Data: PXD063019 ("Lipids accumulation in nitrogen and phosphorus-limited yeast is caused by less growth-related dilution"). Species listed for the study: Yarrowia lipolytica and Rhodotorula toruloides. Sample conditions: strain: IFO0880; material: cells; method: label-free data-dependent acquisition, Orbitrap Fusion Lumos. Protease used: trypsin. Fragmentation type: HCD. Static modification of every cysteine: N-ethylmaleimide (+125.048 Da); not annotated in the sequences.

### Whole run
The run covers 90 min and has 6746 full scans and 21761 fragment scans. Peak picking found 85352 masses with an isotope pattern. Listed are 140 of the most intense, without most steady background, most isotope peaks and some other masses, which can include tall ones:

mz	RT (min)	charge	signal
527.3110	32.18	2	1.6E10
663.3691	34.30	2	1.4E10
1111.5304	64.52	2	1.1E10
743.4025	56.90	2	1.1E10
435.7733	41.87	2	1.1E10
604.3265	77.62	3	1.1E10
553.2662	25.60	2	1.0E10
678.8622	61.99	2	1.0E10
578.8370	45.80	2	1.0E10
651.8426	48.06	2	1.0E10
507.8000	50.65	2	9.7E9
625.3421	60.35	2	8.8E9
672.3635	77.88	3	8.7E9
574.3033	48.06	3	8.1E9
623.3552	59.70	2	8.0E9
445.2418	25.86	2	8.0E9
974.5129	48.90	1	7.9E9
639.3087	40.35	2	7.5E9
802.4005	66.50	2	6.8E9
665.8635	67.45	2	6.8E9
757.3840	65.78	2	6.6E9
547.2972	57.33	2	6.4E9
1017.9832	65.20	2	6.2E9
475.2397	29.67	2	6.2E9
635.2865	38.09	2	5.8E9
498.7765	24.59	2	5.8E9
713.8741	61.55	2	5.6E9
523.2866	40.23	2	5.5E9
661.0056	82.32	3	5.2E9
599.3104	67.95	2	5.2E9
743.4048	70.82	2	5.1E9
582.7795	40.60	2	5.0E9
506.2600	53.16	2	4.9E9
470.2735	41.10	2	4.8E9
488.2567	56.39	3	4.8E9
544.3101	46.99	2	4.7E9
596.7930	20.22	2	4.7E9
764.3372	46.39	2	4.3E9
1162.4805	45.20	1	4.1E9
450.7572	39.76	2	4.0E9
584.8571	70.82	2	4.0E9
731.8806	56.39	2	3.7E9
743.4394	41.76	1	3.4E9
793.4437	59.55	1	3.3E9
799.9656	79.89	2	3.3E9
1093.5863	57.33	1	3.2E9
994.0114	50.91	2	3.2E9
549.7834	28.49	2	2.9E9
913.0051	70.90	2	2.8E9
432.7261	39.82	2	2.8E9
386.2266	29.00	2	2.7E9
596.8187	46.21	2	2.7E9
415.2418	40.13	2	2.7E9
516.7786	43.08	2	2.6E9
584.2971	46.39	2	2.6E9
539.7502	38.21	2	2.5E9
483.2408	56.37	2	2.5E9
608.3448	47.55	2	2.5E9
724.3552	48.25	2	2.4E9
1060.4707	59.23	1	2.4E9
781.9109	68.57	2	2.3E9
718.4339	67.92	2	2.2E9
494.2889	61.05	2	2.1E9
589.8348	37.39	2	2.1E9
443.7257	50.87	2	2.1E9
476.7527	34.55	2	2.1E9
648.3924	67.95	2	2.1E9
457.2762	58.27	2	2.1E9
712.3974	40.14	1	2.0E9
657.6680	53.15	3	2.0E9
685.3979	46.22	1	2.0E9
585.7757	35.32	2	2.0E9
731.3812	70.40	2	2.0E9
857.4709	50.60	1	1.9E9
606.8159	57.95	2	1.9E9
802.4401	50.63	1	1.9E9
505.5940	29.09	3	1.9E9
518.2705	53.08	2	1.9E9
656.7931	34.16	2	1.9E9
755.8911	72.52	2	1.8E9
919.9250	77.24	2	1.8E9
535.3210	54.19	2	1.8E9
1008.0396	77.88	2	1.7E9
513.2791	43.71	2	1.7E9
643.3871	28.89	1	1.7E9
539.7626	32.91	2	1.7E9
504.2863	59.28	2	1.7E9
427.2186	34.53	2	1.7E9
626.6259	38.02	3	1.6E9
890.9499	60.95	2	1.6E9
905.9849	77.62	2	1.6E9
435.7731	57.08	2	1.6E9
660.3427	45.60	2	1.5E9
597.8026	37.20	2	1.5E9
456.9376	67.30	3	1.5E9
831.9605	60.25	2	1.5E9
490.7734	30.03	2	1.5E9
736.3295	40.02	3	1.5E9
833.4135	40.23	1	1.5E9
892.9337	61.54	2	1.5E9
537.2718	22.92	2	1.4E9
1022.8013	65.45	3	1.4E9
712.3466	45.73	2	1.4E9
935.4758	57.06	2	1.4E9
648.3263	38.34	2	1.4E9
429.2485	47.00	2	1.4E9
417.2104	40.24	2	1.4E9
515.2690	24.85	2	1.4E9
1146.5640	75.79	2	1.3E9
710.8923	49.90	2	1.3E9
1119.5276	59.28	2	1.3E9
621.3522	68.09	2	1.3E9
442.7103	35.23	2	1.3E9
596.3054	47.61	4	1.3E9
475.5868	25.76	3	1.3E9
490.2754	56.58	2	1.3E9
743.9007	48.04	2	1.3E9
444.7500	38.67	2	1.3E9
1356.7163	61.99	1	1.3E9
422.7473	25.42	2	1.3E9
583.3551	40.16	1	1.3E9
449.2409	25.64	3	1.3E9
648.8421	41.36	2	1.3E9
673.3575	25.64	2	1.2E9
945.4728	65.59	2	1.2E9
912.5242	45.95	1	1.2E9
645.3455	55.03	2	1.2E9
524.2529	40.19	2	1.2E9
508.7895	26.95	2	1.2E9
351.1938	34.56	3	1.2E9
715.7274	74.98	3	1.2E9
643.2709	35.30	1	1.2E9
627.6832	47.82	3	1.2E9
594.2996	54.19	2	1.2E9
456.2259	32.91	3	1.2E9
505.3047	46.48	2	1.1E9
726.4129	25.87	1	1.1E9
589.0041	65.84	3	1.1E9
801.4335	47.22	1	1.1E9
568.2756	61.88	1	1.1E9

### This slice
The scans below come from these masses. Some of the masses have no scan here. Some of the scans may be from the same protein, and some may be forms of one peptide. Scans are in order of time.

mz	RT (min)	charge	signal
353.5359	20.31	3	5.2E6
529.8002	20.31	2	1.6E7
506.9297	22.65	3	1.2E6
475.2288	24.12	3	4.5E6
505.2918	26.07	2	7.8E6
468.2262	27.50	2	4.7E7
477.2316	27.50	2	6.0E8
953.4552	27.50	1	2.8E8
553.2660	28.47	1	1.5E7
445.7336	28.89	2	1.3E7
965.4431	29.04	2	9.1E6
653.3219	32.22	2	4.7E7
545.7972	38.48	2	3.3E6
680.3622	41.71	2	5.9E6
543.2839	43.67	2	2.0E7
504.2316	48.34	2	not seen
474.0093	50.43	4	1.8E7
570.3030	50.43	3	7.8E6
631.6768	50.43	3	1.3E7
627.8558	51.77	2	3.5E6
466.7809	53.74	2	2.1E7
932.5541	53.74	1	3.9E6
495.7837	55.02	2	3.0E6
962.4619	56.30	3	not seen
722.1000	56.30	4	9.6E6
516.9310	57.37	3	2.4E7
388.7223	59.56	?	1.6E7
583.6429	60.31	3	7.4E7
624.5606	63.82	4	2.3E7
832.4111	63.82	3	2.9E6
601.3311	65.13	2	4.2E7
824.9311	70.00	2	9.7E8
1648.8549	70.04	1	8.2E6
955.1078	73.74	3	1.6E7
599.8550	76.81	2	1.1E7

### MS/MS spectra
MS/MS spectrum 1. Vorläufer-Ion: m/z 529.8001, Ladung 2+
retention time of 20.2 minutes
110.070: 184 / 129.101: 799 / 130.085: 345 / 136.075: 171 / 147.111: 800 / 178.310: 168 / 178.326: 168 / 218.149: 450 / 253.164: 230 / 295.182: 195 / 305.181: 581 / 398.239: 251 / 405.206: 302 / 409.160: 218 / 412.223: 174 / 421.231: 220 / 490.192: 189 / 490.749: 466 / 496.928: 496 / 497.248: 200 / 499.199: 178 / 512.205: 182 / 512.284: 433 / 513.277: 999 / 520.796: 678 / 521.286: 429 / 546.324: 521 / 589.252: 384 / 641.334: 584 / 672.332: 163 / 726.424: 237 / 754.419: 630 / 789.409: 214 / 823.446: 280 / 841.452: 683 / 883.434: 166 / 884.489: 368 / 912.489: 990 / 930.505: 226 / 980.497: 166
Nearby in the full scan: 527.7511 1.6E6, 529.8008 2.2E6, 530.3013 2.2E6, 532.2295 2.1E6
Peak labels: y1 (147.111), y2 (218.149), y3 (305.181), y5 (546.324), y8 (789.409), b5 (513.277), b6 (641.334), b7 (754.419), b8 (841.452), b8²⁺ (421.231), b9 (912.489), y1-H2O (129.101), y1-NH3 (130.085), b2-NH3 (253.164), b8-H2O (823.446), b8-H2O²⁺ (412.223), a7 (726.424), a9 (884.489), precursor-H2O²⁺ (520.796), precursor-NH3²⁺ (521.286)
Best hit: LRGADQLSAK (prob. 0.99)

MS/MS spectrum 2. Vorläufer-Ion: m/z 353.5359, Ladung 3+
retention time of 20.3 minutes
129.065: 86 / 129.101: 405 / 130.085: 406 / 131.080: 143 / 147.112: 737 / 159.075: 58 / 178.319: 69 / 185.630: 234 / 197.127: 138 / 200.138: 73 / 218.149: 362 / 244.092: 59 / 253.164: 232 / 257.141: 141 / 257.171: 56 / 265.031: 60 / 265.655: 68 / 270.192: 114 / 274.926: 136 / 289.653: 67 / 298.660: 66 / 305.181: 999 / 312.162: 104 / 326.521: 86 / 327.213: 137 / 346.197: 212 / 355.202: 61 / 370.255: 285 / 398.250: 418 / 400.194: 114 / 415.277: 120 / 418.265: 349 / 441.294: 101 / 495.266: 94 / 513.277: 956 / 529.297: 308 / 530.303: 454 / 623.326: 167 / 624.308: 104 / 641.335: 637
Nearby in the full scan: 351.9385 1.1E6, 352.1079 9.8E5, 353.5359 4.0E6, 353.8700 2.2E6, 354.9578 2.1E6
Same neutral mass as scan 1, at another charge and at about the same time. Shared peaks include scan 1's b5, b6, y1, y2 and y3.
Peak labels: y1 (147.112), y2 (218.149), y3 (305.181), y4 (418.265), b2 (270.192), b3 (327.213), b4 (398.250), b5 (513.277), b5²⁺ (257.141), b6 (641.335), y1-H2O (129.101), y1-NH3 (130.085), y2-H2O (200.138), y5-NH3 (529.297), b2-NH3 (253.164), b5-H2O (495.266), b6-H2O (623.326), b6-NH3 (624.308), b6-H2O²⁺ (312.162), a4 (370.255), internal-GA (129.065), internal-SA-CO (131.080), internal-SA (159.075), internal-DQ (244.092), internal-RGAD (400.194)
Best hit: LRGADQLSAK (prob. 0.99)

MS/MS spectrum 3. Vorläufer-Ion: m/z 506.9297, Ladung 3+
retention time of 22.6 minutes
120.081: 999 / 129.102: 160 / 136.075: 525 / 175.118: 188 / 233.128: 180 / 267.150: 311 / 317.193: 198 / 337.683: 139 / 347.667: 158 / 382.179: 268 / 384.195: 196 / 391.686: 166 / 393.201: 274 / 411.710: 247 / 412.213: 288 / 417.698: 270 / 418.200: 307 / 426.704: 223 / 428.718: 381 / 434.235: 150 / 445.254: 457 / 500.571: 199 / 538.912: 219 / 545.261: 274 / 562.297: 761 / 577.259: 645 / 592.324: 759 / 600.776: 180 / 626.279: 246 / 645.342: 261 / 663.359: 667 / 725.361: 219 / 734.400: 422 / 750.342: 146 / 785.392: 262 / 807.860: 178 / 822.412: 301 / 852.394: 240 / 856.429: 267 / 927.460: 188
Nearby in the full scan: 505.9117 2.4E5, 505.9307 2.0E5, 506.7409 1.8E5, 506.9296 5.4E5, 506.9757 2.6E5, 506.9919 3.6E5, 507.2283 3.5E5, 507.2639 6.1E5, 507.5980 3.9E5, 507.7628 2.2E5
Peak labels: y1 (175.118), y3 (317.193), y4 (445.254), y5 (592.324), y6 (663.359), y7 (734.400), y12²⁺ (645.342), b7 (785.392), b7²⁺ (393.201), b8 (856.429), b8²⁺ (428.718), b9 (927.460), b4-H2O²⁺ (233.128), b7-H2O²⁺ (384.195), imm. F (120.081)
Best hit: TQRPSSQAAFQAAR (prob. 0.99)

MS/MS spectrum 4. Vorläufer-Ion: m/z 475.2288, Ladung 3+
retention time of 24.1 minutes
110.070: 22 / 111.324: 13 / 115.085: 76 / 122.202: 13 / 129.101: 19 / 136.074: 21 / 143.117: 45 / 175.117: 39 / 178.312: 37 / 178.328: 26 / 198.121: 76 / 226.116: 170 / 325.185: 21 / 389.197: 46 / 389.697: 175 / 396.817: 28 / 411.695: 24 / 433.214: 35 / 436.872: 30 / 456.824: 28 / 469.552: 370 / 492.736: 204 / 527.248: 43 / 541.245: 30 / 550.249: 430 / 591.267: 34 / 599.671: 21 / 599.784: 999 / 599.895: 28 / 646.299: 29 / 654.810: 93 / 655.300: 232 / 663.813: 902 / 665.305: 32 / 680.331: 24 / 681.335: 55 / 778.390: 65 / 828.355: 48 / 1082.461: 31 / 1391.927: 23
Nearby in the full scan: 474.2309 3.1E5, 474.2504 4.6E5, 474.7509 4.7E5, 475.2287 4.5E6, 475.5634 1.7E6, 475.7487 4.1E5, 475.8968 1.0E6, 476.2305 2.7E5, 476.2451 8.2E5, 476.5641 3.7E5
Peak labels: y1 (175.117), y4 (433.214), y6 (665.305), y8²⁺ (492.736), y9²⁺ (550.249), y10²⁺ (599.784), y11²⁺ (663.813), b2 (226.116), b3 (325.185), y9-NH3 (1082.461), y9-H2O²⁺ (541.245), y10-NH3²⁺ (591.267), y11-H2O²⁺ (654.810), y11-NH3²⁺ (655.300), a2 (198.121), precursor-NH3³⁺ (469.552), imm. Y (136.074)
Best hit: PQVDRYTMNSGR (prob. 0.99)

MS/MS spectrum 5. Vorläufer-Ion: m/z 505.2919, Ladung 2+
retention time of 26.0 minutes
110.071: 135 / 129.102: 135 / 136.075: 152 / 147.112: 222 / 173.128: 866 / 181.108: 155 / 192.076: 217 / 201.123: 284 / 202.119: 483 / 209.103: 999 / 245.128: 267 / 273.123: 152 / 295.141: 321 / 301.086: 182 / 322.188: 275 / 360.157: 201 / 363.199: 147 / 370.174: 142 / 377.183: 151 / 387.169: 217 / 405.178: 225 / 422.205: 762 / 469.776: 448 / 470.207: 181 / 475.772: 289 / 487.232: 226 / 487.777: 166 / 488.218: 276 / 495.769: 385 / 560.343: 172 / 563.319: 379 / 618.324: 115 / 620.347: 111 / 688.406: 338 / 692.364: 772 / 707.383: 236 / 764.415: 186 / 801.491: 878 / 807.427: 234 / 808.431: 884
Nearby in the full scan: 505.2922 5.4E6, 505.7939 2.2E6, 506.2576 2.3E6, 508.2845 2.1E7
Peak labels: y1 (147.112), y5 (560.343), y6 (688.406), y7 (801.491), y8²⁺ (469.776), b2 (209.103), b3 (322.188), b7 (764.415), y1-H2O (129.102), a2 (181.108), imm. H (110.071)
Best hit: AHLQSLNVK (prob. 0.99)

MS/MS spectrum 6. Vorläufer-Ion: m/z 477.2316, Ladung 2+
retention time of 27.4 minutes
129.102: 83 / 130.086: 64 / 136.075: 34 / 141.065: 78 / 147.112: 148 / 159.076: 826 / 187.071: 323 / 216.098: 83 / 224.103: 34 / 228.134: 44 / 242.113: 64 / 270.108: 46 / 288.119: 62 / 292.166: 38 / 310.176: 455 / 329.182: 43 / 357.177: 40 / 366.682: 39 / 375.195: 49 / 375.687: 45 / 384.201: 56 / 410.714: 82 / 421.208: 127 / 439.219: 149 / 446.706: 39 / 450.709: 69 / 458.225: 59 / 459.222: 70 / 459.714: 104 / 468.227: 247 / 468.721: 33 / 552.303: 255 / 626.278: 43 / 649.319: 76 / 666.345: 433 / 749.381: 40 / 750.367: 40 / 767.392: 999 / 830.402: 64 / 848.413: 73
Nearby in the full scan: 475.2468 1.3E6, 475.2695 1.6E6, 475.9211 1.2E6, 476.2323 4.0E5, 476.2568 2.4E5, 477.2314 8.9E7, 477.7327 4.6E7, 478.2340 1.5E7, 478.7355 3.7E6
Peak labels: y1 (147.112), y2 (310.176), y3 (439.219), y4 (552.303), y5 (666.345), y6 (767.392), y6²⁺ (384.201), b2 (187.071), b3 (288.119), y1-H2O (129.102), y1-NH3 (130.086), y2-H2O (292.166), y3-H2O (421.208), y5-NH3 (649.319), y6-H2O (749.381), y6-NH3 (750.367), y6-H2O²⁺ (375.195), y6-NH3²⁺ (375.687), y7-H2O²⁺ (410.714), b3-H2O (270.108), b6-H2O (626.278), a2 (159.076), precursor-H2O²⁺ (468.227), precursor-NH3²⁺ (468.721), internal-TN (216.098), internal-NL (228.134), internal-TNL (329.182), internal-NLE (357.177), internal-TNLE (458.225), imm. Y (136.075)
Best hit: DATNLEYK (prob. 0.99)

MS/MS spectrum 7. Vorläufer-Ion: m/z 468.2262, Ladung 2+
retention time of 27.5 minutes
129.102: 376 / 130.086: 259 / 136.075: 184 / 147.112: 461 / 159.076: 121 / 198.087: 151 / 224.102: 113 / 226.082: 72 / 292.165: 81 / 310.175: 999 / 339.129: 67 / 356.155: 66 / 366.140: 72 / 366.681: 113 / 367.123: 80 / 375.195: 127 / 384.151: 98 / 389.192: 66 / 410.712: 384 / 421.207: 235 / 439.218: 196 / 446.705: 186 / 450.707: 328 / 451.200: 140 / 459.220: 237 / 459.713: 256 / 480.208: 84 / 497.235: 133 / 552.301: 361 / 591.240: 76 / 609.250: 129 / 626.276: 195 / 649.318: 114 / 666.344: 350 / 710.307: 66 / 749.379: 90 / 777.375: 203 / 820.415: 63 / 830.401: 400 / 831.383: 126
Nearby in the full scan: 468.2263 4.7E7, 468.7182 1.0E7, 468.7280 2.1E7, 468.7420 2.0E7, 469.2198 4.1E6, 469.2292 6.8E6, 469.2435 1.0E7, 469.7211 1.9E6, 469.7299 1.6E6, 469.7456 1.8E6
Relative to scan 6, the neutral mass is about 18.01 Da lighter. Recurring here: scan 6's y1, y2, y3, y4 and y5. Shifted by that mass, divided by the ion's charge: that scan's y6 to 749.379, y6²⁺ to 375.195.
Peak labels: y1 (147.112), y2 (310.175), y3 (439.218), y4 (552.301), y5 (666.344), y6 (749.379), y6²⁺ (375.195), y7 (820.415), y7²⁺ (410.712), b4 (384.151), b5 (497.235), b6 (626.276), y1-H2O (129.102), y1-NH3 (130.086), y2-H2O (292.165), y3-H2O (421.207), y5-NH3 (649.318), y6-NH3²⁺ (366.681), b4-H2O (366.140), b4-NH3 (367.123), b5-NH3 (480.208), b6-NH3 (609.250), a2 (159.076), a4 (356.155), precursor-H2O²⁺ (459.220), precursor-NH3²⁺ (459.713), internal-T(-h2o)N (198.087), imm. Y (136.075)
Best hit: DAT(-h2o)NLEYK (prob. 0.85); another sequence or form (prob. 0.15)

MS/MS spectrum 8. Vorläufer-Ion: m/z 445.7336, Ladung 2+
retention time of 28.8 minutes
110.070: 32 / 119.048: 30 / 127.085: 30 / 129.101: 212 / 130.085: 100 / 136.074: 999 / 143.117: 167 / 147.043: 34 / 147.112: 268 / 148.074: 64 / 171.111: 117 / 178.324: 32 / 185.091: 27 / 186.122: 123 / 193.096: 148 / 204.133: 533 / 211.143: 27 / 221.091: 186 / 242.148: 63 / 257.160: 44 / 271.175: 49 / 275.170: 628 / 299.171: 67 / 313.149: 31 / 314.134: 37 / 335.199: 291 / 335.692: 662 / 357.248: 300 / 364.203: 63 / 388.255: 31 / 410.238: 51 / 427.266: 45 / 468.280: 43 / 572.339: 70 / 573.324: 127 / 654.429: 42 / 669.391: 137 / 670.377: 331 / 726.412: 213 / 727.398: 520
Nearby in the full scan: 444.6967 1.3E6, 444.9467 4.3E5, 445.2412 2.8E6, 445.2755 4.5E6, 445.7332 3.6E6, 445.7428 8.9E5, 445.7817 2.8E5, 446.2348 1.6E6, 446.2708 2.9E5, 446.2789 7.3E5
Peak labels: y1 (147.112), y3 (357.248), y5 (573.324), y6 (670.377), y6²⁺ (335.692), y7 (727.398), y7²⁺ (364.203), b2 (221.091), y1-H2O (129.101), y1-NH3 (130.085), y4-H2O (468.280), a2 (193.096), internal-PS (185.091), internal-PL (211.143), internal-PSQ(deam) (314.134), imm. Y (136.074)
Best hit: YGPSQ(deam)PLK (prob. 0.90)

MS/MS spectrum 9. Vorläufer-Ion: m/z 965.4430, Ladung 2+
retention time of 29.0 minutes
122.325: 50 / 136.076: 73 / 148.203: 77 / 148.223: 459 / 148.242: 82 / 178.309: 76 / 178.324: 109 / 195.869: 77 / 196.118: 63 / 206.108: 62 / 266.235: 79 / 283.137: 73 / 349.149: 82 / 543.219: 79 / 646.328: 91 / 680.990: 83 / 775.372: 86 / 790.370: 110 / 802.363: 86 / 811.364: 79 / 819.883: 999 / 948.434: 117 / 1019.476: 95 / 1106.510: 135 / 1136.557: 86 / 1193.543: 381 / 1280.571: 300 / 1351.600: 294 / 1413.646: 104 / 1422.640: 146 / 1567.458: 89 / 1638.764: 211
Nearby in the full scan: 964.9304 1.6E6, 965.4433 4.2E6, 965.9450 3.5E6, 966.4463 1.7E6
Peak labels: y6 (646.328), y8 (790.370), y10 (948.434), y11 (1019.476), y12 (1106.510), y13 (1193.543), y14 (1280.571), y15 (1351.600), y16 (1422.640), b3 (349.149)
Best hit: SNFSAAASSSAASGSGPTESR as its M+1 isotope (prob. 0.90)

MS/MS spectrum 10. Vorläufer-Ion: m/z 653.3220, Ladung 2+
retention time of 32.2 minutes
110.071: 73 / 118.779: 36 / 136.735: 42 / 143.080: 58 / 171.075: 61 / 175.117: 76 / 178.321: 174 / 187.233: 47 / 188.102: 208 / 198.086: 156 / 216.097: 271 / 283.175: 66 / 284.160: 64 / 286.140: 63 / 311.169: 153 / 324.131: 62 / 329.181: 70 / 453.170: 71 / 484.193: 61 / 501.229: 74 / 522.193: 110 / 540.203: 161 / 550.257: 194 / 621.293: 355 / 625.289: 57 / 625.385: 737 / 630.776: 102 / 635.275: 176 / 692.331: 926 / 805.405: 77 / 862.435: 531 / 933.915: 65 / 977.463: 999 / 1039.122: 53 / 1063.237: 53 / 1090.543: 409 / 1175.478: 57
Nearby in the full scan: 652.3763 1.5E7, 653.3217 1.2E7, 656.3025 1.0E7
Peak labels: y1 (175.117), y5 (550.257), y6 (621.293), y7 (692.331), y9 (862.435), y10 (977.463), y11 (1090.543), b2 (216.097), b3 (329.181), b5 (501.229), b2-H2O (198.086), b3-H2O (311.169), a2 (188.102), internal-AA (143.080), internal-IDG (286.140)
Best hit: NTIDGIAASSSNR (prob. 0.99)

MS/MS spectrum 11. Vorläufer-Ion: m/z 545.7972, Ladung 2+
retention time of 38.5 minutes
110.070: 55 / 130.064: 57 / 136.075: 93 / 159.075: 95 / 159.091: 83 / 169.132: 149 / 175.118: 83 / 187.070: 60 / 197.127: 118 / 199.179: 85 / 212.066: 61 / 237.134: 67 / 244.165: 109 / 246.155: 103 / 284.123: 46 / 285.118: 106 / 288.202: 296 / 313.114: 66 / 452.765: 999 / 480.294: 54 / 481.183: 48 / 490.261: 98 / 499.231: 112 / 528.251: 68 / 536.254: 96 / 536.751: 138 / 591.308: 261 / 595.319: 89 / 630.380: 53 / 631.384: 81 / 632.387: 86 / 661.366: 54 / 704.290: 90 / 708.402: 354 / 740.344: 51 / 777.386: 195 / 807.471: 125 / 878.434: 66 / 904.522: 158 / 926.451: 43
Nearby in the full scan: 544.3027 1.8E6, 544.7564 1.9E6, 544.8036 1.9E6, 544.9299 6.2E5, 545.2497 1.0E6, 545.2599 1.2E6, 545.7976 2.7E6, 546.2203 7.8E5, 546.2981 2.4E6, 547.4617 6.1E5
Peak labels: y2 (244.165), y4 (480.294), y5 (595.319), y6 (708.402), y7 (807.471), y8 (904.522), y8²⁺ (452.765), b2 (187.070), b3 (284.123), a2 (159.075), internal-PV-CO (169.132), internal-PV (197.127), internal-VH (237.134), internal-PVLDVH (661.366), imm. H (110.070)
Best hit: DAPVLDVHPK (prob. 0.99)

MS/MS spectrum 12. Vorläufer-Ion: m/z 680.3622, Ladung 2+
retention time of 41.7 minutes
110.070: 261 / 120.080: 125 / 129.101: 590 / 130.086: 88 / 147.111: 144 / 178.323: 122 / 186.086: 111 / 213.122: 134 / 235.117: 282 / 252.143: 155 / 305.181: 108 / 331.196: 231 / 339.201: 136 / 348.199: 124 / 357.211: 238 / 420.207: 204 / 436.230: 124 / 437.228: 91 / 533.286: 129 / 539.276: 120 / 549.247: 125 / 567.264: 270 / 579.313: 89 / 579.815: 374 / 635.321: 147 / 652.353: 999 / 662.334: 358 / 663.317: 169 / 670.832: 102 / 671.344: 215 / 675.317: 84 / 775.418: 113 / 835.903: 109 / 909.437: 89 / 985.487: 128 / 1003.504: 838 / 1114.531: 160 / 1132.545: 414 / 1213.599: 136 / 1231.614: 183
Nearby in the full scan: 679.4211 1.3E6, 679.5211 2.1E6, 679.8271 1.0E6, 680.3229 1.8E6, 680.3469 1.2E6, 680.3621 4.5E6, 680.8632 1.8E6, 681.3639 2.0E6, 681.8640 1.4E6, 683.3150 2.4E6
Peak labels: y1 (147.111), y3 (305.181), y4 (420.207), y5 (549.247), y6 (662.334), y7 (775.418), y9 (1003.504), y10 (1132.545), y11 (1231.614), b3 (357.211), b11 (1213.599), y1-H2O (129.101), y1-NH3 (130.086), y9-H2O (985.487), y10-H2O (1114.531), b3-H2O (339.201), precursor-H2O²⁺ (671.344)
Best hit: KVEPMILEDGTK (prob. 0.99)

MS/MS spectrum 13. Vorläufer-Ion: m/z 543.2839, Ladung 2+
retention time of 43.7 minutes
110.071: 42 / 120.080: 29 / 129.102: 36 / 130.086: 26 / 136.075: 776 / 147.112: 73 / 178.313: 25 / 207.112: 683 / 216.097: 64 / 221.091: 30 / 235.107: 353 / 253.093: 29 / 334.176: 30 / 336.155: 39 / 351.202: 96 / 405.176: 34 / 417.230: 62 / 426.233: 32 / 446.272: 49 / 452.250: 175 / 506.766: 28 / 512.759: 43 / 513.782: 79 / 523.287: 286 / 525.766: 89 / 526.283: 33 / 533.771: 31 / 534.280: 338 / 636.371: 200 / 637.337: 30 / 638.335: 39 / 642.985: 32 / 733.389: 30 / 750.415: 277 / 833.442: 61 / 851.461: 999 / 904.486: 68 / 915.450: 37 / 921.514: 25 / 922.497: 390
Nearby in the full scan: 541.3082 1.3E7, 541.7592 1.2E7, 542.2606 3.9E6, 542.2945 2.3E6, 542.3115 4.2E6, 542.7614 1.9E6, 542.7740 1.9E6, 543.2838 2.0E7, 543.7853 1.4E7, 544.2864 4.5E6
Peak labels: y1 (147.112), y3 (351.202), y4 (452.250), y5 (523.287), y6 (636.371), y7 (750.415), y8 (851.461), y8²⁺ (426.233), y9 (922.497), b2 (235.107), b3 (336.155), y1-H2O (129.102), y1-NH3 (130.086), y3-NH3 (334.176), y7-NH3 (733.389), y8-H2O²⁺ (417.230), y9-H2O (904.486), a2 (207.112), precursor-H2O²⁺ (534.280), internal-TN (216.097), imm. F (120.080), imm. Y (136.075)
Best hit: YATNLATGFK (prob. 0.99)

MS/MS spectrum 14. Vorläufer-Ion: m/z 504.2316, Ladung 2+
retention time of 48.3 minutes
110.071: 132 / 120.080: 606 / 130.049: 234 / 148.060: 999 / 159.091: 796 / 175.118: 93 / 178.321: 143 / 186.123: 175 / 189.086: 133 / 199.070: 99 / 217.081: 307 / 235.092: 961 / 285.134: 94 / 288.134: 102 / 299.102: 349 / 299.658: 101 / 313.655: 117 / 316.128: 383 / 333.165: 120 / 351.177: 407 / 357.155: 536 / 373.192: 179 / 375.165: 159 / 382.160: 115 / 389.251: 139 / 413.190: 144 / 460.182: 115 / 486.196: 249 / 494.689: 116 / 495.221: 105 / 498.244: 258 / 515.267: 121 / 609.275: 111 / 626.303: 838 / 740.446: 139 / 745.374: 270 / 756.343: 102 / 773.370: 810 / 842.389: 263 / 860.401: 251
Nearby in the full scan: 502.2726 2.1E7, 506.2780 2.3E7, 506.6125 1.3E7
Peak labels: y1 (148.060), y2 (235.092), y3 (382.160), b3 (351.177), b4 (498.244), b5 (626.303), b5²⁺ (313.655), b6 (773.370), b7 (860.401), y1-H2O (130.049), y2-H2O (217.081), b3-H2O (333.165), b5-NH3 (609.275), b6-NH3 (756.343), b7-H2O (842.389), a2 (186.123), a6 (745.374), precursor-H2O²⁺ (495.221), internal-HF (285.134), internal-HFQ (413.190), imm. H (110.071), imm. F (120.080)
Best hit: NVHFQFSE (prob. 0.99)

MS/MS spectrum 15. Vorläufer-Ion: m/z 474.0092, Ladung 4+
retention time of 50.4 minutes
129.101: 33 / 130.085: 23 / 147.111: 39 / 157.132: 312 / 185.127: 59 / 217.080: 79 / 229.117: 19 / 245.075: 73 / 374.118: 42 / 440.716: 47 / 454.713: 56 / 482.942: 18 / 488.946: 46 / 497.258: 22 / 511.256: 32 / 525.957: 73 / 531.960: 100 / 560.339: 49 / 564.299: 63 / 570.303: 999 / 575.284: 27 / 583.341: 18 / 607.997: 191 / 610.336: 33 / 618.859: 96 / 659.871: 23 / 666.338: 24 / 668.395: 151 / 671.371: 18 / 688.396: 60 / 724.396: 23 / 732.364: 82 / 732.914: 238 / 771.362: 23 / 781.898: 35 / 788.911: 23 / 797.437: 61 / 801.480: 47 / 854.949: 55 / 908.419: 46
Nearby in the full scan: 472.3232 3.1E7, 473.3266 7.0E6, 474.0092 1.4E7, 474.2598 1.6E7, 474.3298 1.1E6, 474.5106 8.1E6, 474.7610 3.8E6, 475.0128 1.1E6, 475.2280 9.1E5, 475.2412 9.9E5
Relative to scan 5, the neutral mass is about 883.44 Da heavier. Recurring here: that scan's y1, y5, y6 and y7.
Peak labels: y1 (147.111), y5 (560.339), y6 (688.396), y7 (801.480), y10²⁺ (583.341), y11²⁺ (618.859), y12²⁺ (668.395), y13²⁺ (732.914), y13³⁺ (488.946), y14²⁺ (797.437), y14³⁺ (531.960), y15²⁺ (854.949), y15³⁺ (570.303), y16³⁺ (607.997), b2 (185.127), y1-H2O (129.101), y1-NH3 (130.085), y6-NH3 (671.371), y13-NH3²⁺ (724.396), a2 (157.132), internal-DE-CO (217.080), internal-LD (229.117), internal-DE (245.075), internal-DEE (374.118)
Best hit: ALDEEVARAHLQSLNVK (prob. 0.99)

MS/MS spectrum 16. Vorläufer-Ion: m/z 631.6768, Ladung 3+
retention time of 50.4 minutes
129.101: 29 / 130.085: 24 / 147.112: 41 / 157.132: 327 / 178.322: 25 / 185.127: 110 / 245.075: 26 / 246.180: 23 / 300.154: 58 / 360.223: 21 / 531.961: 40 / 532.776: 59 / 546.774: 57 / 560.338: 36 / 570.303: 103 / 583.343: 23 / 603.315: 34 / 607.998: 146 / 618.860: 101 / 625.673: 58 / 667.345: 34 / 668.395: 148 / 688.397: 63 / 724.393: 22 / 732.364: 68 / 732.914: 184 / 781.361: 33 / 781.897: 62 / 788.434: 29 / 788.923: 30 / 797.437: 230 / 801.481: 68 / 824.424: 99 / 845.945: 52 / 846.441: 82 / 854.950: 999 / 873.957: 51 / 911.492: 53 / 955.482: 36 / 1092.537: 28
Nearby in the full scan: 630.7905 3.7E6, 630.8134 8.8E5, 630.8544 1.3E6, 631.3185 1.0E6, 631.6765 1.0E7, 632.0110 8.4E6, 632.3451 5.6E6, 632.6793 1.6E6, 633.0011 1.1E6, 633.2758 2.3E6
The same neutral mass as scan 15, in a different charge state and at about the same time. Recurring here: that scan's y11²⁺, y12²⁺, y13²⁺, y14²⁺, y14³⁺, y15²⁺, y15³⁺ and y16³⁺.
Peak labels: y1 (147.112), y2 (246.180), y3 (360.223), y5 (560.338), y6 (688.397), y7 (801.481), y10²⁺ (583.343), y11²⁺ (618.860), y12²⁺ (668.395), y13²⁺ (732.914), y14²⁺ (797.437), y14³⁺ (531.961), y15²⁺ (854.950), y15³⁺ (570.303), y16²⁺ (911.492), y16³⁺ (607.998), b2 (185.127), b3 (300.154), b9 (955.482), b10 (1092.537), b10²⁺ (546.774), b11²⁺ (603.315), b12²⁺ (667.345), b15²⁺ (824.424), b16²⁺ (873.957), y1-H2O (129.101), y1-NH3 (130.085), y14-H2O²⁺ (788.434), y14-NH3²⁺ (788.923), y15-H2O²⁺ (845.945), y15-NH3²⁺ (846.441), a2 (157.132), precursor-H2O³⁺ (625.673), internal-DE (245.075)
Best hit: ALDEEVARAHLQSLNVK (prob. 0.99)

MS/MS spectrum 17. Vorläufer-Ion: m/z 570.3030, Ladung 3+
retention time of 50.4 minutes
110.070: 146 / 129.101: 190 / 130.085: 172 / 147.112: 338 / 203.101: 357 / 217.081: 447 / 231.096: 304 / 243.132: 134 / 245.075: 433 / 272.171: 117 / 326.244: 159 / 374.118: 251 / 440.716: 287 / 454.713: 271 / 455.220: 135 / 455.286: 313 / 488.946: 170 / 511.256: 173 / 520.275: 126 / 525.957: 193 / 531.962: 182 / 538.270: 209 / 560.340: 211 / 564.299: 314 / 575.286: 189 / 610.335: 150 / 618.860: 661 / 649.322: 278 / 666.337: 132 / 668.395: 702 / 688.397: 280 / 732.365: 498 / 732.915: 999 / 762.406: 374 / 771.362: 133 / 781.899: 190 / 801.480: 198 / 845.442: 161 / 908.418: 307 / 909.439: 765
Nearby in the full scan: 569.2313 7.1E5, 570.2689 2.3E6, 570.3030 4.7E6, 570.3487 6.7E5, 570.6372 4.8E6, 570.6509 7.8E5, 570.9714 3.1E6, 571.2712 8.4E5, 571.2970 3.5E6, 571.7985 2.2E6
Against scan 15, the neutral mass is about 184.12 Da lighter. The two peak together, so the shorter may have broken off the longer in the ion source. Recurring here: that scan's y5, y6, y7, y11²⁺, y12²⁺, y13²⁺, y13³⁺ and y14³⁺.
Peak labels: y1 (147.112), y5 (560.340), y6 (688.397), y7 (801.480), y11²⁺ (618.860), y12²⁺ (668.395), y13²⁺ (732.915), y13³⁺ (488.946), y14³⁺ (531.962), b2 (245.075), b3 (374.118), b7 (771.362), b8 (908.418), b8²⁺ (454.713), b9²⁺ (511.256), b10²⁺ (575.286), b13²⁺ (732.365), b14²⁺ (781.899), y1-H2O (129.101), y1-NH3 (130.085), b12-H2O²⁺ (666.337), a2 (217.081), precursor-H2O³⁺ (564.299), imm. H (110.070)
Best hit: DEEVARAHLQSLNVK (prob. 0.99)

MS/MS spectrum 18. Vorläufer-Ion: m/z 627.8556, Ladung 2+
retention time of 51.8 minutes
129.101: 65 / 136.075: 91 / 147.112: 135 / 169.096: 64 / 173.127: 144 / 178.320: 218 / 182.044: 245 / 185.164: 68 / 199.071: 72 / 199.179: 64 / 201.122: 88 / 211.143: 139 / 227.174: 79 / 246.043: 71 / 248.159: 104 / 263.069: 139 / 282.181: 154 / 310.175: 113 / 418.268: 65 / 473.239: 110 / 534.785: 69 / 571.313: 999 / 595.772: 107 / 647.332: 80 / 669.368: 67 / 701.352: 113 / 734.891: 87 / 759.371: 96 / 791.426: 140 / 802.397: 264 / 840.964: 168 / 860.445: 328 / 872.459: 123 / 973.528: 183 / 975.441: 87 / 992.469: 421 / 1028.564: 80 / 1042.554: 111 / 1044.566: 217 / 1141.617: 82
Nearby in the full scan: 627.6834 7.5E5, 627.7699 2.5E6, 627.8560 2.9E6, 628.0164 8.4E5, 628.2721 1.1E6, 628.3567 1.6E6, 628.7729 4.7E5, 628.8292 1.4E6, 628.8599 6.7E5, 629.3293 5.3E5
Peak labels: y1 (147.112), y2 (248.159), y4 (418.268), y6 (647.332), y8 (860.445), y9 (973.528), y10 (1044.566), y11 (1141.617), y11²⁺ (571.313), b2 (211.143), b3 (282.181), y1-H2O (129.101), internal-PA (169.096), internal-VT-CO (173.127), internal-VT (201.122)
Best hit: IPAINVNDAVTK (prob. 0.99)

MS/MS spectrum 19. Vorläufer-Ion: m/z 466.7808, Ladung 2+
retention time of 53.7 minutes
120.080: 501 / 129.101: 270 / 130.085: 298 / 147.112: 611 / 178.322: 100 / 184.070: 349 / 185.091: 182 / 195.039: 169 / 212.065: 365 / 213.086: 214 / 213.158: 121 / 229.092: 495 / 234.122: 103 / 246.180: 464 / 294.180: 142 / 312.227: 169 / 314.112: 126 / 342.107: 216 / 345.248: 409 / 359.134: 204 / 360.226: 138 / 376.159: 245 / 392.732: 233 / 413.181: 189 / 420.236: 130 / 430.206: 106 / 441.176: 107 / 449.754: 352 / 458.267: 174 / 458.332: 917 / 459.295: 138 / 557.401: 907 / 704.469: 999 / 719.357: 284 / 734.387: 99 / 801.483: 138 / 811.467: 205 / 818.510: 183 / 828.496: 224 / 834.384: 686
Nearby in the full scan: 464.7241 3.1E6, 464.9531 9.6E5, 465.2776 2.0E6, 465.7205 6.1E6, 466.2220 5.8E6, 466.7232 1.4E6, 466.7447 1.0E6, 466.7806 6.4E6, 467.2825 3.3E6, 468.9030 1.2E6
Peak labels: y1 (147.112), y2 (246.180), y3 (345.248), y4 (458.332), y5 (557.401), y6 (704.469), y7 (818.510), b2 (229.092), b3 (376.159), y1-H2O (129.101), y1-NH3 (130.085), y7-NH3 (801.483), b2-NH3 (212.065), b3-NH3 (359.134), precursor-NH3²⁺ (458.267), internal-VI (213.158), internal-VIV (312.227), internal-FVI (360.226), internal-FVIV (459.295), imm. F (120.080)
Best hit: NNFVIVVK (prob. 0.99)

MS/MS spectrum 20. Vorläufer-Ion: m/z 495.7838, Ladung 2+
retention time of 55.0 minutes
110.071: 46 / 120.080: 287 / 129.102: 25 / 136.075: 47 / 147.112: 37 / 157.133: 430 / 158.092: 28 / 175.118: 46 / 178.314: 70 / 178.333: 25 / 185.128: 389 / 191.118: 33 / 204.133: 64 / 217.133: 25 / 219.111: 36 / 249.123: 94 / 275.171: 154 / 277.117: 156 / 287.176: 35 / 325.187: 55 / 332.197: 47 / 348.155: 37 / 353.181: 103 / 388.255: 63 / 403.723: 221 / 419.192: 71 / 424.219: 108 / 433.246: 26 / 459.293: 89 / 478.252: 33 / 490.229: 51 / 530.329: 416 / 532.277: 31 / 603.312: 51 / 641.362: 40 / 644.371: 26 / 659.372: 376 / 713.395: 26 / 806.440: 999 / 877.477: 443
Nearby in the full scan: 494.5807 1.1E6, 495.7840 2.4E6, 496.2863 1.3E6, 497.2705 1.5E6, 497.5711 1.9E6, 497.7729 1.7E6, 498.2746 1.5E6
Peak labels: y1 (147.112), y2 (204.133), y3 (275.171), y4 (388.255), y5 (459.293), y6 (530.329), y7 (659.372), y8 (806.440), y8²⁺ (403.723), y9 (877.477), b2 (185.128), b3 (332.197), b5 (532.277), b6 (603.312), y1-H2O (129.102), y7-H2O (641.362), a2 (157.133), internal-AF-CO (191.118), internal-AF (219.111), internal-FE-CO (249.123), internal-FE (277.117), internal-AFE (348.155), internal-AFEA (419.192), imm. F (120.080)
Best hit: LAFEAAIAGK (prob. 0.99)

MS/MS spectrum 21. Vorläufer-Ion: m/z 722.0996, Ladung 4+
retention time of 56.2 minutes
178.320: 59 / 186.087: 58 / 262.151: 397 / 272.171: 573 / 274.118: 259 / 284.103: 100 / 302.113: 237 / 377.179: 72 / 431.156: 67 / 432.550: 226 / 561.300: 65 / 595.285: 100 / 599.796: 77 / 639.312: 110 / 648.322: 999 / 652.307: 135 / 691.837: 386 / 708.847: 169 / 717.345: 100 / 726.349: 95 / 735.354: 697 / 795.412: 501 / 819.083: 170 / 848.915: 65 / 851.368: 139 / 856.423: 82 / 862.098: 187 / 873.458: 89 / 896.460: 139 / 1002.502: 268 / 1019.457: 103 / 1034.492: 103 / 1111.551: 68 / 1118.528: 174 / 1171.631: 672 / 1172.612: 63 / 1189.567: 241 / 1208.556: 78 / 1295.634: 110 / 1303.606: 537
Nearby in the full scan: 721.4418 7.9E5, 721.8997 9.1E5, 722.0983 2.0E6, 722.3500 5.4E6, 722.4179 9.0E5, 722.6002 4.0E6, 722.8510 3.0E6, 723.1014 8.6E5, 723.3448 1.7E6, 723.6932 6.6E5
Peak labels: y2 (262.151), y3 (377.179), y5 (561.300), y7 (795.412), y8 (896.460), y10 (1111.551), y11²⁺ (599.796), y12 (1295.634), y12²⁺ (648.322), y12³⁺ (432.550), y13²⁺ (691.837), y14²⁺ (735.354), y16²⁺ (848.915), y23³⁺ (819.083), y24³⁺ (862.098), b2 (302.113), b3 (431.156), b6 (851.368), b8 (1019.457), b9 (1118.528), b10 (1189.567), b10²⁺ (595.285), b11 (1303.606), b11²⁺ (652.307), b12²⁺ (708.847), y12-H2O²⁺ (639.312), y14-H2O²⁺ (726.349), b2-H2O (284.103), a2 (274.118), internal-AN (186.087)
Best hit: DWETYRPAVANISSPSSQTPHAIDSR (prob. 0.99)

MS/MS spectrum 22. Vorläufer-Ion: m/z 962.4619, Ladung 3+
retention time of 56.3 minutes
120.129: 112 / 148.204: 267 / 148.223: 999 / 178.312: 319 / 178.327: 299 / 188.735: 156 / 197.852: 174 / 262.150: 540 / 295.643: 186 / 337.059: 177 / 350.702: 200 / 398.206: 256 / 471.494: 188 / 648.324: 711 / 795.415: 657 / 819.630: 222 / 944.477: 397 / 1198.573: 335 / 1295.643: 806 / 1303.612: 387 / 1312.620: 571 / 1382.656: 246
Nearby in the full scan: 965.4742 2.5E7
The same neutral mass as scan 21, at another charge and at about the same time. The peaks in common include scan 21's b11, y2, y7, y12 and y12²⁺.
Peak labels: y2 (262.150), y7 (795.415), y7²⁺ (398.206), y11 (1198.573), y12 (1295.643), y12²⁺ (648.324), y13 (1382.656), b11 (1303.612), b24²⁺ (1312.620)
Best hit: DWETYRPAVANISSPSSQTPHAIDSR (prob. 0.60); another sequence or form (prob. 0.40)

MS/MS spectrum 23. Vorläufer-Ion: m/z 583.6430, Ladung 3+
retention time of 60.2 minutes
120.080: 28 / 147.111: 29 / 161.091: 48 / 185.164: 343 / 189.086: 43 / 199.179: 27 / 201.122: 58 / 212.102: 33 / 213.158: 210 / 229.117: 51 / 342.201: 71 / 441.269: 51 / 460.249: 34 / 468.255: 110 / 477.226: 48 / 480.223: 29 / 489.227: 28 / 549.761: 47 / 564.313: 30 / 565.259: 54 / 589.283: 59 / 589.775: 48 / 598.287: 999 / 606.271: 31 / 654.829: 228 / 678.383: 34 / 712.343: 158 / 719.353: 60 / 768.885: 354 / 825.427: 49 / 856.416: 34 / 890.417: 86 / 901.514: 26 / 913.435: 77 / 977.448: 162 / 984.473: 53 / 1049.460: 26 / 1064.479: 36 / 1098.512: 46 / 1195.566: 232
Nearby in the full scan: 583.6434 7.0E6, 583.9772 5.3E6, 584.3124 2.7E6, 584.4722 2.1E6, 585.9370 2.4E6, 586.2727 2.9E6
Peak labels: y1 (147.111), y5 (477.226), y6 (606.271), y7 (719.353), y8 (856.416), y9 (913.435), y10 (984.473), y11 (1098.512), y11²⁺ (549.761), y12 (1195.566), y12²⁺ (598.287), y13²⁺ (654.829), y14²⁺ (712.343), y15²⁺ (768.885), y16²⁺ (825.427), b2 (213.158), b4 (441.269), y12-H2O²⁺ (589.283), y12-NH3²⁺ (589.775), a2 (185.164), internal-LD-CO (201.122), internal-PN (212.102), internal-LD (229.117), internal-LLD (342.201)
Best hit: VLLDIPNAGHLEGGTDK (prob. 0.99)

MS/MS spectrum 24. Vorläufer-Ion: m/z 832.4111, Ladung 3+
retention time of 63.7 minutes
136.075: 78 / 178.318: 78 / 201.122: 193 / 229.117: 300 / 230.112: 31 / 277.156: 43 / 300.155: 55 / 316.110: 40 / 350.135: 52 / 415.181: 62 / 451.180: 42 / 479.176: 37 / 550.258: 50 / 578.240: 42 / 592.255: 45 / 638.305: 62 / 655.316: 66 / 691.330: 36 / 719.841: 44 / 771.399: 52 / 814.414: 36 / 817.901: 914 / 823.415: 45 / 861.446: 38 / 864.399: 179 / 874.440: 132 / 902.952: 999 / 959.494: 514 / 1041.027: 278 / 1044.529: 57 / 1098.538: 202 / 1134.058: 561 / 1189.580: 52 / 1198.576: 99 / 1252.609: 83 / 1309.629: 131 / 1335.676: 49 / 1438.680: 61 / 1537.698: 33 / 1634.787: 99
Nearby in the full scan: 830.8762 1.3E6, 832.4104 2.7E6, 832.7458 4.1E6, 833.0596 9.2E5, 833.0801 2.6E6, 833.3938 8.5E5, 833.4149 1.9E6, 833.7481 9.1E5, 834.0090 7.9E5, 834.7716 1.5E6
Peak labels: y4 (638.305), y6 (864.399), y9 (1252.609), y10 (1309.629), y10²⁺ (655.316), y11 (1438.680), y11²⁺ (719.841), y13 (1634.787), y13²⁺ (817.901), y14²⁺ (874.440), y15²⁺ (902.952), y16²⁺ (959.494), y17²⁺ (1041.027), y18²⁺ (1098.538), y19²⁺ (1134.058), y20²⁺ (1198.576), b2 (229.117), b3 (300.155), b4 (415.181), b5 (578.240), b6 (691.330), y20-H2O²⁺ (1189.580), a2 (201.122), internal-YL (277.156), internal-Q(deam)AD (316.110), internal-ADY (350.135), internal-Q(deam)ADY (479.176), imm. Y (136.075)
Best hit: VQ(deam)ADYLGLPVEGPYKPEHYRY (prob. 0.99)

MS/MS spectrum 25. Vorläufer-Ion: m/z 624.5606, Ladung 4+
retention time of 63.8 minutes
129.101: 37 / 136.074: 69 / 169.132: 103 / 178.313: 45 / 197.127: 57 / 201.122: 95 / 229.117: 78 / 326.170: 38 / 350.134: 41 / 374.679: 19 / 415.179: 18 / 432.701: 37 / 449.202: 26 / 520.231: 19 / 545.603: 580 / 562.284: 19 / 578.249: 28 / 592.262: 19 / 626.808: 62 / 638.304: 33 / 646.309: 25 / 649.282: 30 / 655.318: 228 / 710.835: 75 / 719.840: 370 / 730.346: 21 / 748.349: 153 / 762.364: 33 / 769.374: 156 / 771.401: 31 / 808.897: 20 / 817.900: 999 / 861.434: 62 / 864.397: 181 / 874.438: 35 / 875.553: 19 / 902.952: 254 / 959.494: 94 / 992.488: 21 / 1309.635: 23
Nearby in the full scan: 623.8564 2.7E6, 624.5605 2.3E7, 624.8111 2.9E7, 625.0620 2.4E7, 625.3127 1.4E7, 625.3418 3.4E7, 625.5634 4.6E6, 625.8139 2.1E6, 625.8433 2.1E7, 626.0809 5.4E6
Same neutral mass as scan 24, in a different charge state and at about the same time. The peaks in common include that scan's y6, y10, y10²⁺, y11²⁺, y13²⁺, y14²⁺, y15²⁺ and y16²⁺.
Peak labels: y4 (638.304), y6 (864.397), y6²⁺ (432.701), y7 (992.488), y9²⁺ (626.808), y10 (1309.635), y10²⁺ (655.318), y11²⁺ (719.840), y12²⁺ (769.374), y13²⁺ (817.900), y13³⁺ (545.603), y14²⁺ (874.438), y15²⁺ (902.952), y16²⁺ (959.494), b2 (229.117), b4 (415.179), b5 (578.249), b7 (748.349), b8 (861.434), y10-H2O²⁺ (646.309), y11-H2O²⁺ (710.835), y13-H2O²⁺ (808.897), b7-H2O (730.346), a2 (201.122), internal-PV-CO (169.132), internal-PV (197.127), internal-PVE (326.170), internal-ADY (350.134), internal-DYLG (449.202), imm. Y (136.074)
Best hit: VQ(deam)ADYLGLPVEGPYKPEHYRY (prob. 0.98)

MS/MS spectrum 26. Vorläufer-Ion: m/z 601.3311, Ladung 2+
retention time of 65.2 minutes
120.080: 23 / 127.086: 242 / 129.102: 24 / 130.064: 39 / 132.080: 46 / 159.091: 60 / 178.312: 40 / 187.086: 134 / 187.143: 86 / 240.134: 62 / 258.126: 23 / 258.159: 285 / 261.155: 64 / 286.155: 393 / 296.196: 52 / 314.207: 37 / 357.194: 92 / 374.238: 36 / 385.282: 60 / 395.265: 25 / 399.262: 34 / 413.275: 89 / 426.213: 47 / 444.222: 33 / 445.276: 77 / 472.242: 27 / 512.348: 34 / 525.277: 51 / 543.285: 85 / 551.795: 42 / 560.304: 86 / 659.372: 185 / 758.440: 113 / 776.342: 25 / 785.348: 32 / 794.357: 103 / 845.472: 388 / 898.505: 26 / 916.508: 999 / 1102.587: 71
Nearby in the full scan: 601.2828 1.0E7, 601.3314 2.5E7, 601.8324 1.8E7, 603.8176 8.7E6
Peak labels: y2 (261.155), y3 (374.238), y4 (445.276), y5 (560.304), y6 (659.372), y7 (758.440), y8 (845.472), y9 (916.508), y10 (1102.587), y10²⁺ (551.795), b2 (286.155), b3 (357.194), b4 (444.222), y1-H2O (129.102), y9-H2O (898.505), b4-H2O (426.213), b5-H2O (525.277), a2 (258.159), imm. W (159.091)
Best hit: VWASVVDALNK (prob. 0.99)

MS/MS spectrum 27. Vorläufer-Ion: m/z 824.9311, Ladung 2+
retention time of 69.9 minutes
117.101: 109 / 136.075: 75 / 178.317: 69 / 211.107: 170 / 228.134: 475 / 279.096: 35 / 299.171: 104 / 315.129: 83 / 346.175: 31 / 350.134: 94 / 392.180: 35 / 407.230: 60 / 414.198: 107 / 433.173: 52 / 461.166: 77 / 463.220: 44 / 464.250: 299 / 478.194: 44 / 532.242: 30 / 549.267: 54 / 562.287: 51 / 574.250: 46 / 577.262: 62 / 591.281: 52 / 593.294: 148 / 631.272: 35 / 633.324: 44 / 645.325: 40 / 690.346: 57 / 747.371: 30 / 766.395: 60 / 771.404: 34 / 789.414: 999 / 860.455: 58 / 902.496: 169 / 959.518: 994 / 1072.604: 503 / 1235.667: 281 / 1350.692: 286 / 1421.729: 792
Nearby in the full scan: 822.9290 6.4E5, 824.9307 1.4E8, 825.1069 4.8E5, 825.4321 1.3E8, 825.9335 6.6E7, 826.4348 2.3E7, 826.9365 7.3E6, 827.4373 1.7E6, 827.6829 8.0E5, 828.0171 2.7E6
Peak labels: y3 (407.230), y4 (464.250), y5 (593.294), y7 (789.414), y8 (902.496), y9 (959.518), y10 (1072.604), y11 (1235.667), y12 (1350.692), y13 (1421.729), b2 (228.134), b3 (299.171), b4 (414.198), b5 (577.262), b6 (690.346), b7 (747.371), b8 (860.455), y7-H2O (771.404), y14-H2O²⁺ (766.395), b2-NH3 (211.107), a5 (549.267), internal-DY (279.096), internal-QAD (315.129), internal-ADY (350.134), internal-DYL (392.180), internal-ADYL (463.220), internal-QADY (478.194), imm. Y (136.075)
Best hit: VQADYLGLPVEGPYK (prob. 0.99)

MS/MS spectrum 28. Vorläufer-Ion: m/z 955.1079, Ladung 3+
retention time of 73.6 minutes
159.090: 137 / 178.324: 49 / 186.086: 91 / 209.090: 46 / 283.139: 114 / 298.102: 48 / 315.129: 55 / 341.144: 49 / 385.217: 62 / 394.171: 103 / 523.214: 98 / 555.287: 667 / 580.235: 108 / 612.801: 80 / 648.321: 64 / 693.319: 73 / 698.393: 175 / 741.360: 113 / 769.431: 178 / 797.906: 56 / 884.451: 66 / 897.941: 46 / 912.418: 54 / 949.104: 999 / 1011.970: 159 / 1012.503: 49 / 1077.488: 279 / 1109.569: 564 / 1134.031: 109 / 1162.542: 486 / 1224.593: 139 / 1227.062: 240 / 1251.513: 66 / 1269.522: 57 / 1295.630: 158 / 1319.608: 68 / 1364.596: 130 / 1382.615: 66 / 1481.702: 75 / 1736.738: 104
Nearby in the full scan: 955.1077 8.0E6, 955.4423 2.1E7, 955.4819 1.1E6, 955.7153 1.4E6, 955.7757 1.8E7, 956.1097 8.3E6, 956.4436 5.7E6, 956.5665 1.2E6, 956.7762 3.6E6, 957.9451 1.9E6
Peak labels: y7 (698.393), y8 (769.431), y8²⁺ (385.217), y9 (884.451), y11 (1109.569), y11²⁺ (555.287), y12 (1224.593), y12²⁺ (612.801), y13 (1295.630), y13²⁺ (648.321), y14 (1481.702), y14²⁺ (741.360), y15²⁺ (797.906), y17²⁺ (897.941), y18²⁺ (1011.970), y19²⁺ (1077.488), y20²⁺ (1134.031), y21²⁺ (1162.542), y22²⁺ (1227.062), y24²⁺ (1319.608), y25³⁺ (912.418), b3 (283.139), b11 (1269.522), b12 (1382.615), b2-NH3 (209.090), b4-NH3 (394.171), b5-NH3 (523.214), b6-NH3 (580.235), b7-NH3 (693.319), b11-H2O (1251.513), b12-H2O (1364.596), b15-H2O (1736.738), precursor-H2O³⁺ (949.104), internal-GQ (186.086), internal-GQE (315.129), internal-DPQ (341.144), imm. W (159.090)
Best hit: QPGQEGLMCEALWADPQDAPGRGPSK (prob. 0.99)

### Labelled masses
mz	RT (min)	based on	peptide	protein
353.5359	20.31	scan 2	LRGADQLSAK	FGENESH: predicted gene_10.163 protein (A0A0K3CLZ5)
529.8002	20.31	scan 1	LRGADQLSAK	FGENESH: predicted gene_10.163 protein (A0A0K3CLZ5)
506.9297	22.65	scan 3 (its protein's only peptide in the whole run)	TQRPSSQAAFQAAR	triacylglycerol lipase (A0A061ASB8) (rests on one peptide)
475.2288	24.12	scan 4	PQVDRYTMNSGR	Adenosylhomocysteinase (A0A2T0AD12)
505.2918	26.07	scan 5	AHLQSLNVK	Adenosylhomocysteinase (A0A2T0AD12)
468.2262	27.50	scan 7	DAT(-h2o)NLEYK	40S ribosomal protein S7 (A0A0K3CAA8)
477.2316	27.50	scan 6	DATNLEYK	40S ribosomal protein S7 (A0A0K3CAA8)
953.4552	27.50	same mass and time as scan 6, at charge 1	DATNLEYK	40S ribosomal protein S7 (A0A0K3CAA8)
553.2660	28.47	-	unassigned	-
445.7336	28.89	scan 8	YGPSQ(deam)PLK	Adenosylhomocysteinase (A0A2T0AD12)
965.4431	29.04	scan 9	SNFSAAASSSAASGSGPTESR as its M+1 isotope	FGENESH: predicted gene_10.163 protein (A0A0K3CLZ5)
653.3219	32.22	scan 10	NTIDGIAASSSNR	dual-specificity kinase (A0A0K3C8J3)
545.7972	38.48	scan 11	DAPVLDVHPK	FGENESH: predicted gene_10.163 protein (A0A0K3CLZ5)
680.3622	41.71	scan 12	KVEPMILEDGTK	25S rRNA adenine-N(1) methyltransferase (A0A0K3C9M4)
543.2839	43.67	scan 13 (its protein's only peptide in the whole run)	YATNLATGFK	RHTO0S03e03114g1_1 (A0A061ARV4) (rests on one peptide)
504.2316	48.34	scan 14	NVHFQFSE	40S ribosomal protein S7 (A0A0K3CAA8)
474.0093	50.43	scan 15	ALDEEVARAHLQSLNVK	Adenosylhomocysteinase (A0A2T0AD12)
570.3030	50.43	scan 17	DEEVARAHLQSLNVK	Adenosylhomocysteinase (A0A2T0AD12)
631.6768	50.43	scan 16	ALDEEVARAHLQSLNVK	Adenosylhomocysteinase (A0A2T0AD12)
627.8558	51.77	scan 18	IPAINVNDAVTK	Adenosylhomocysteinase (A0A2T0AD12)
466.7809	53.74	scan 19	NNFVIVVK	25S rRNA adenine-N(1) methyltransferase (A0A0K3C9M4)
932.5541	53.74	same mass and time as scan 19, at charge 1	NNFVIVVK	25S rRNA adenine-N(1) methyltransferase (A0A0K3C9M4)
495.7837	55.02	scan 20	LAFEAAIAGK	Serine/threonine-protein phosphatase (A0A0K3CIF2)
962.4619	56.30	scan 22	DWETYRPAVANISSPSSQTPHAIDSR (uncertain)	dual-specificity kinase (A0A0K3C8J3), if the peptide is right
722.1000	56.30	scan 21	DWETYRPAVANISSPSSQTPHAIDSR	dual-specificity kinase (A0A0K3C8J3)
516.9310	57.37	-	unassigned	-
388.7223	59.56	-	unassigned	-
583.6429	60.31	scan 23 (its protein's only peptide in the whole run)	VLLDIPNAGHLEGGTDK	DNA replication complex GINS protein PSF3 (A0A0K3CDS8) (rests on one peptide)
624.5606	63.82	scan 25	VQ(deam)ADYLGLPVEGPYKPEHYRY	Adenosylhomocysteinase (A0A2T0AD12)
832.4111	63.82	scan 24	VQ(deam)ADYLGLPVEGPYKPEHYRY	Adenosylhomocysteinase (A0A2T0AD12)
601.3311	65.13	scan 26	VWASVVDALNK	FGENESH: predicted gene_10.163 protein (A0A0K3CLZ5)
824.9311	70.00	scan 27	VQADYLGLPVEGPYK	Adenosylhomocysteinase (A0A2T0AD12)
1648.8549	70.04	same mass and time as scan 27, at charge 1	VQADYLGLPVEGPYK	Adenosylhomocysteinase (A0A2T0AD12)
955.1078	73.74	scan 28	QPGQEGLMCEALWADPQDAPGRGPSK	Serine/threonine-protein phosphatase (A0A0K3CIF2)
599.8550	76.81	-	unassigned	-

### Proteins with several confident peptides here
- Scans 1, 2, 9, 11 and 26: 4 peptides of FGENESH: predicted gene_10.163 protein (FGENESH: predicted gene_10.163, A0A0K3CLZ5). These scans cover residues 185-194, 270-290, 329-338 and 521-531 of its 606 residues.
- Scans 4, 5, 8, 15, 16, 17, 18, 24, 25 and 27: 8 peptides of Adenosylhomocysteinase (AAT19DRAFT_12912, A0A2T0AD12). These scans cover residues 35-42, 173-184, 334-345, 400-416 and 423-443 of its 443 residues.
- Scans 6, 7 and 14: 2 peptides of 40S ribosomal protein S7 (FGENESH: predicted gene_2.500, A0A0K3CAA8). These scans cover residues 158-165 and 180-187 of its 187 residues.
- Scans 10 and 21: 2 peptides of dual-specificity kinase (FGENESH: predicted gene_1.651, A0A0K3C8J3). These scans cover residues 790-802 and 994-1019 of its 2189 residues. Scan 22 may belong here too.
- Scans 12 and 19: 2 peptides of 25S rRNA adenine-N(1) methyltransferase (FGENESH: predicted gene_2.265, A0A0K3C9M4). These scans cover residues 146-157 and 325-332 of its 361 residues.
- Scans 20 and 28: 2 peptides of Serine/threonine-protein phosphatase (FGENESH: predicted gene_8.454, A0A0K3CIF2). These scans cover residues 191-200 and 447-472 of its 571 residues.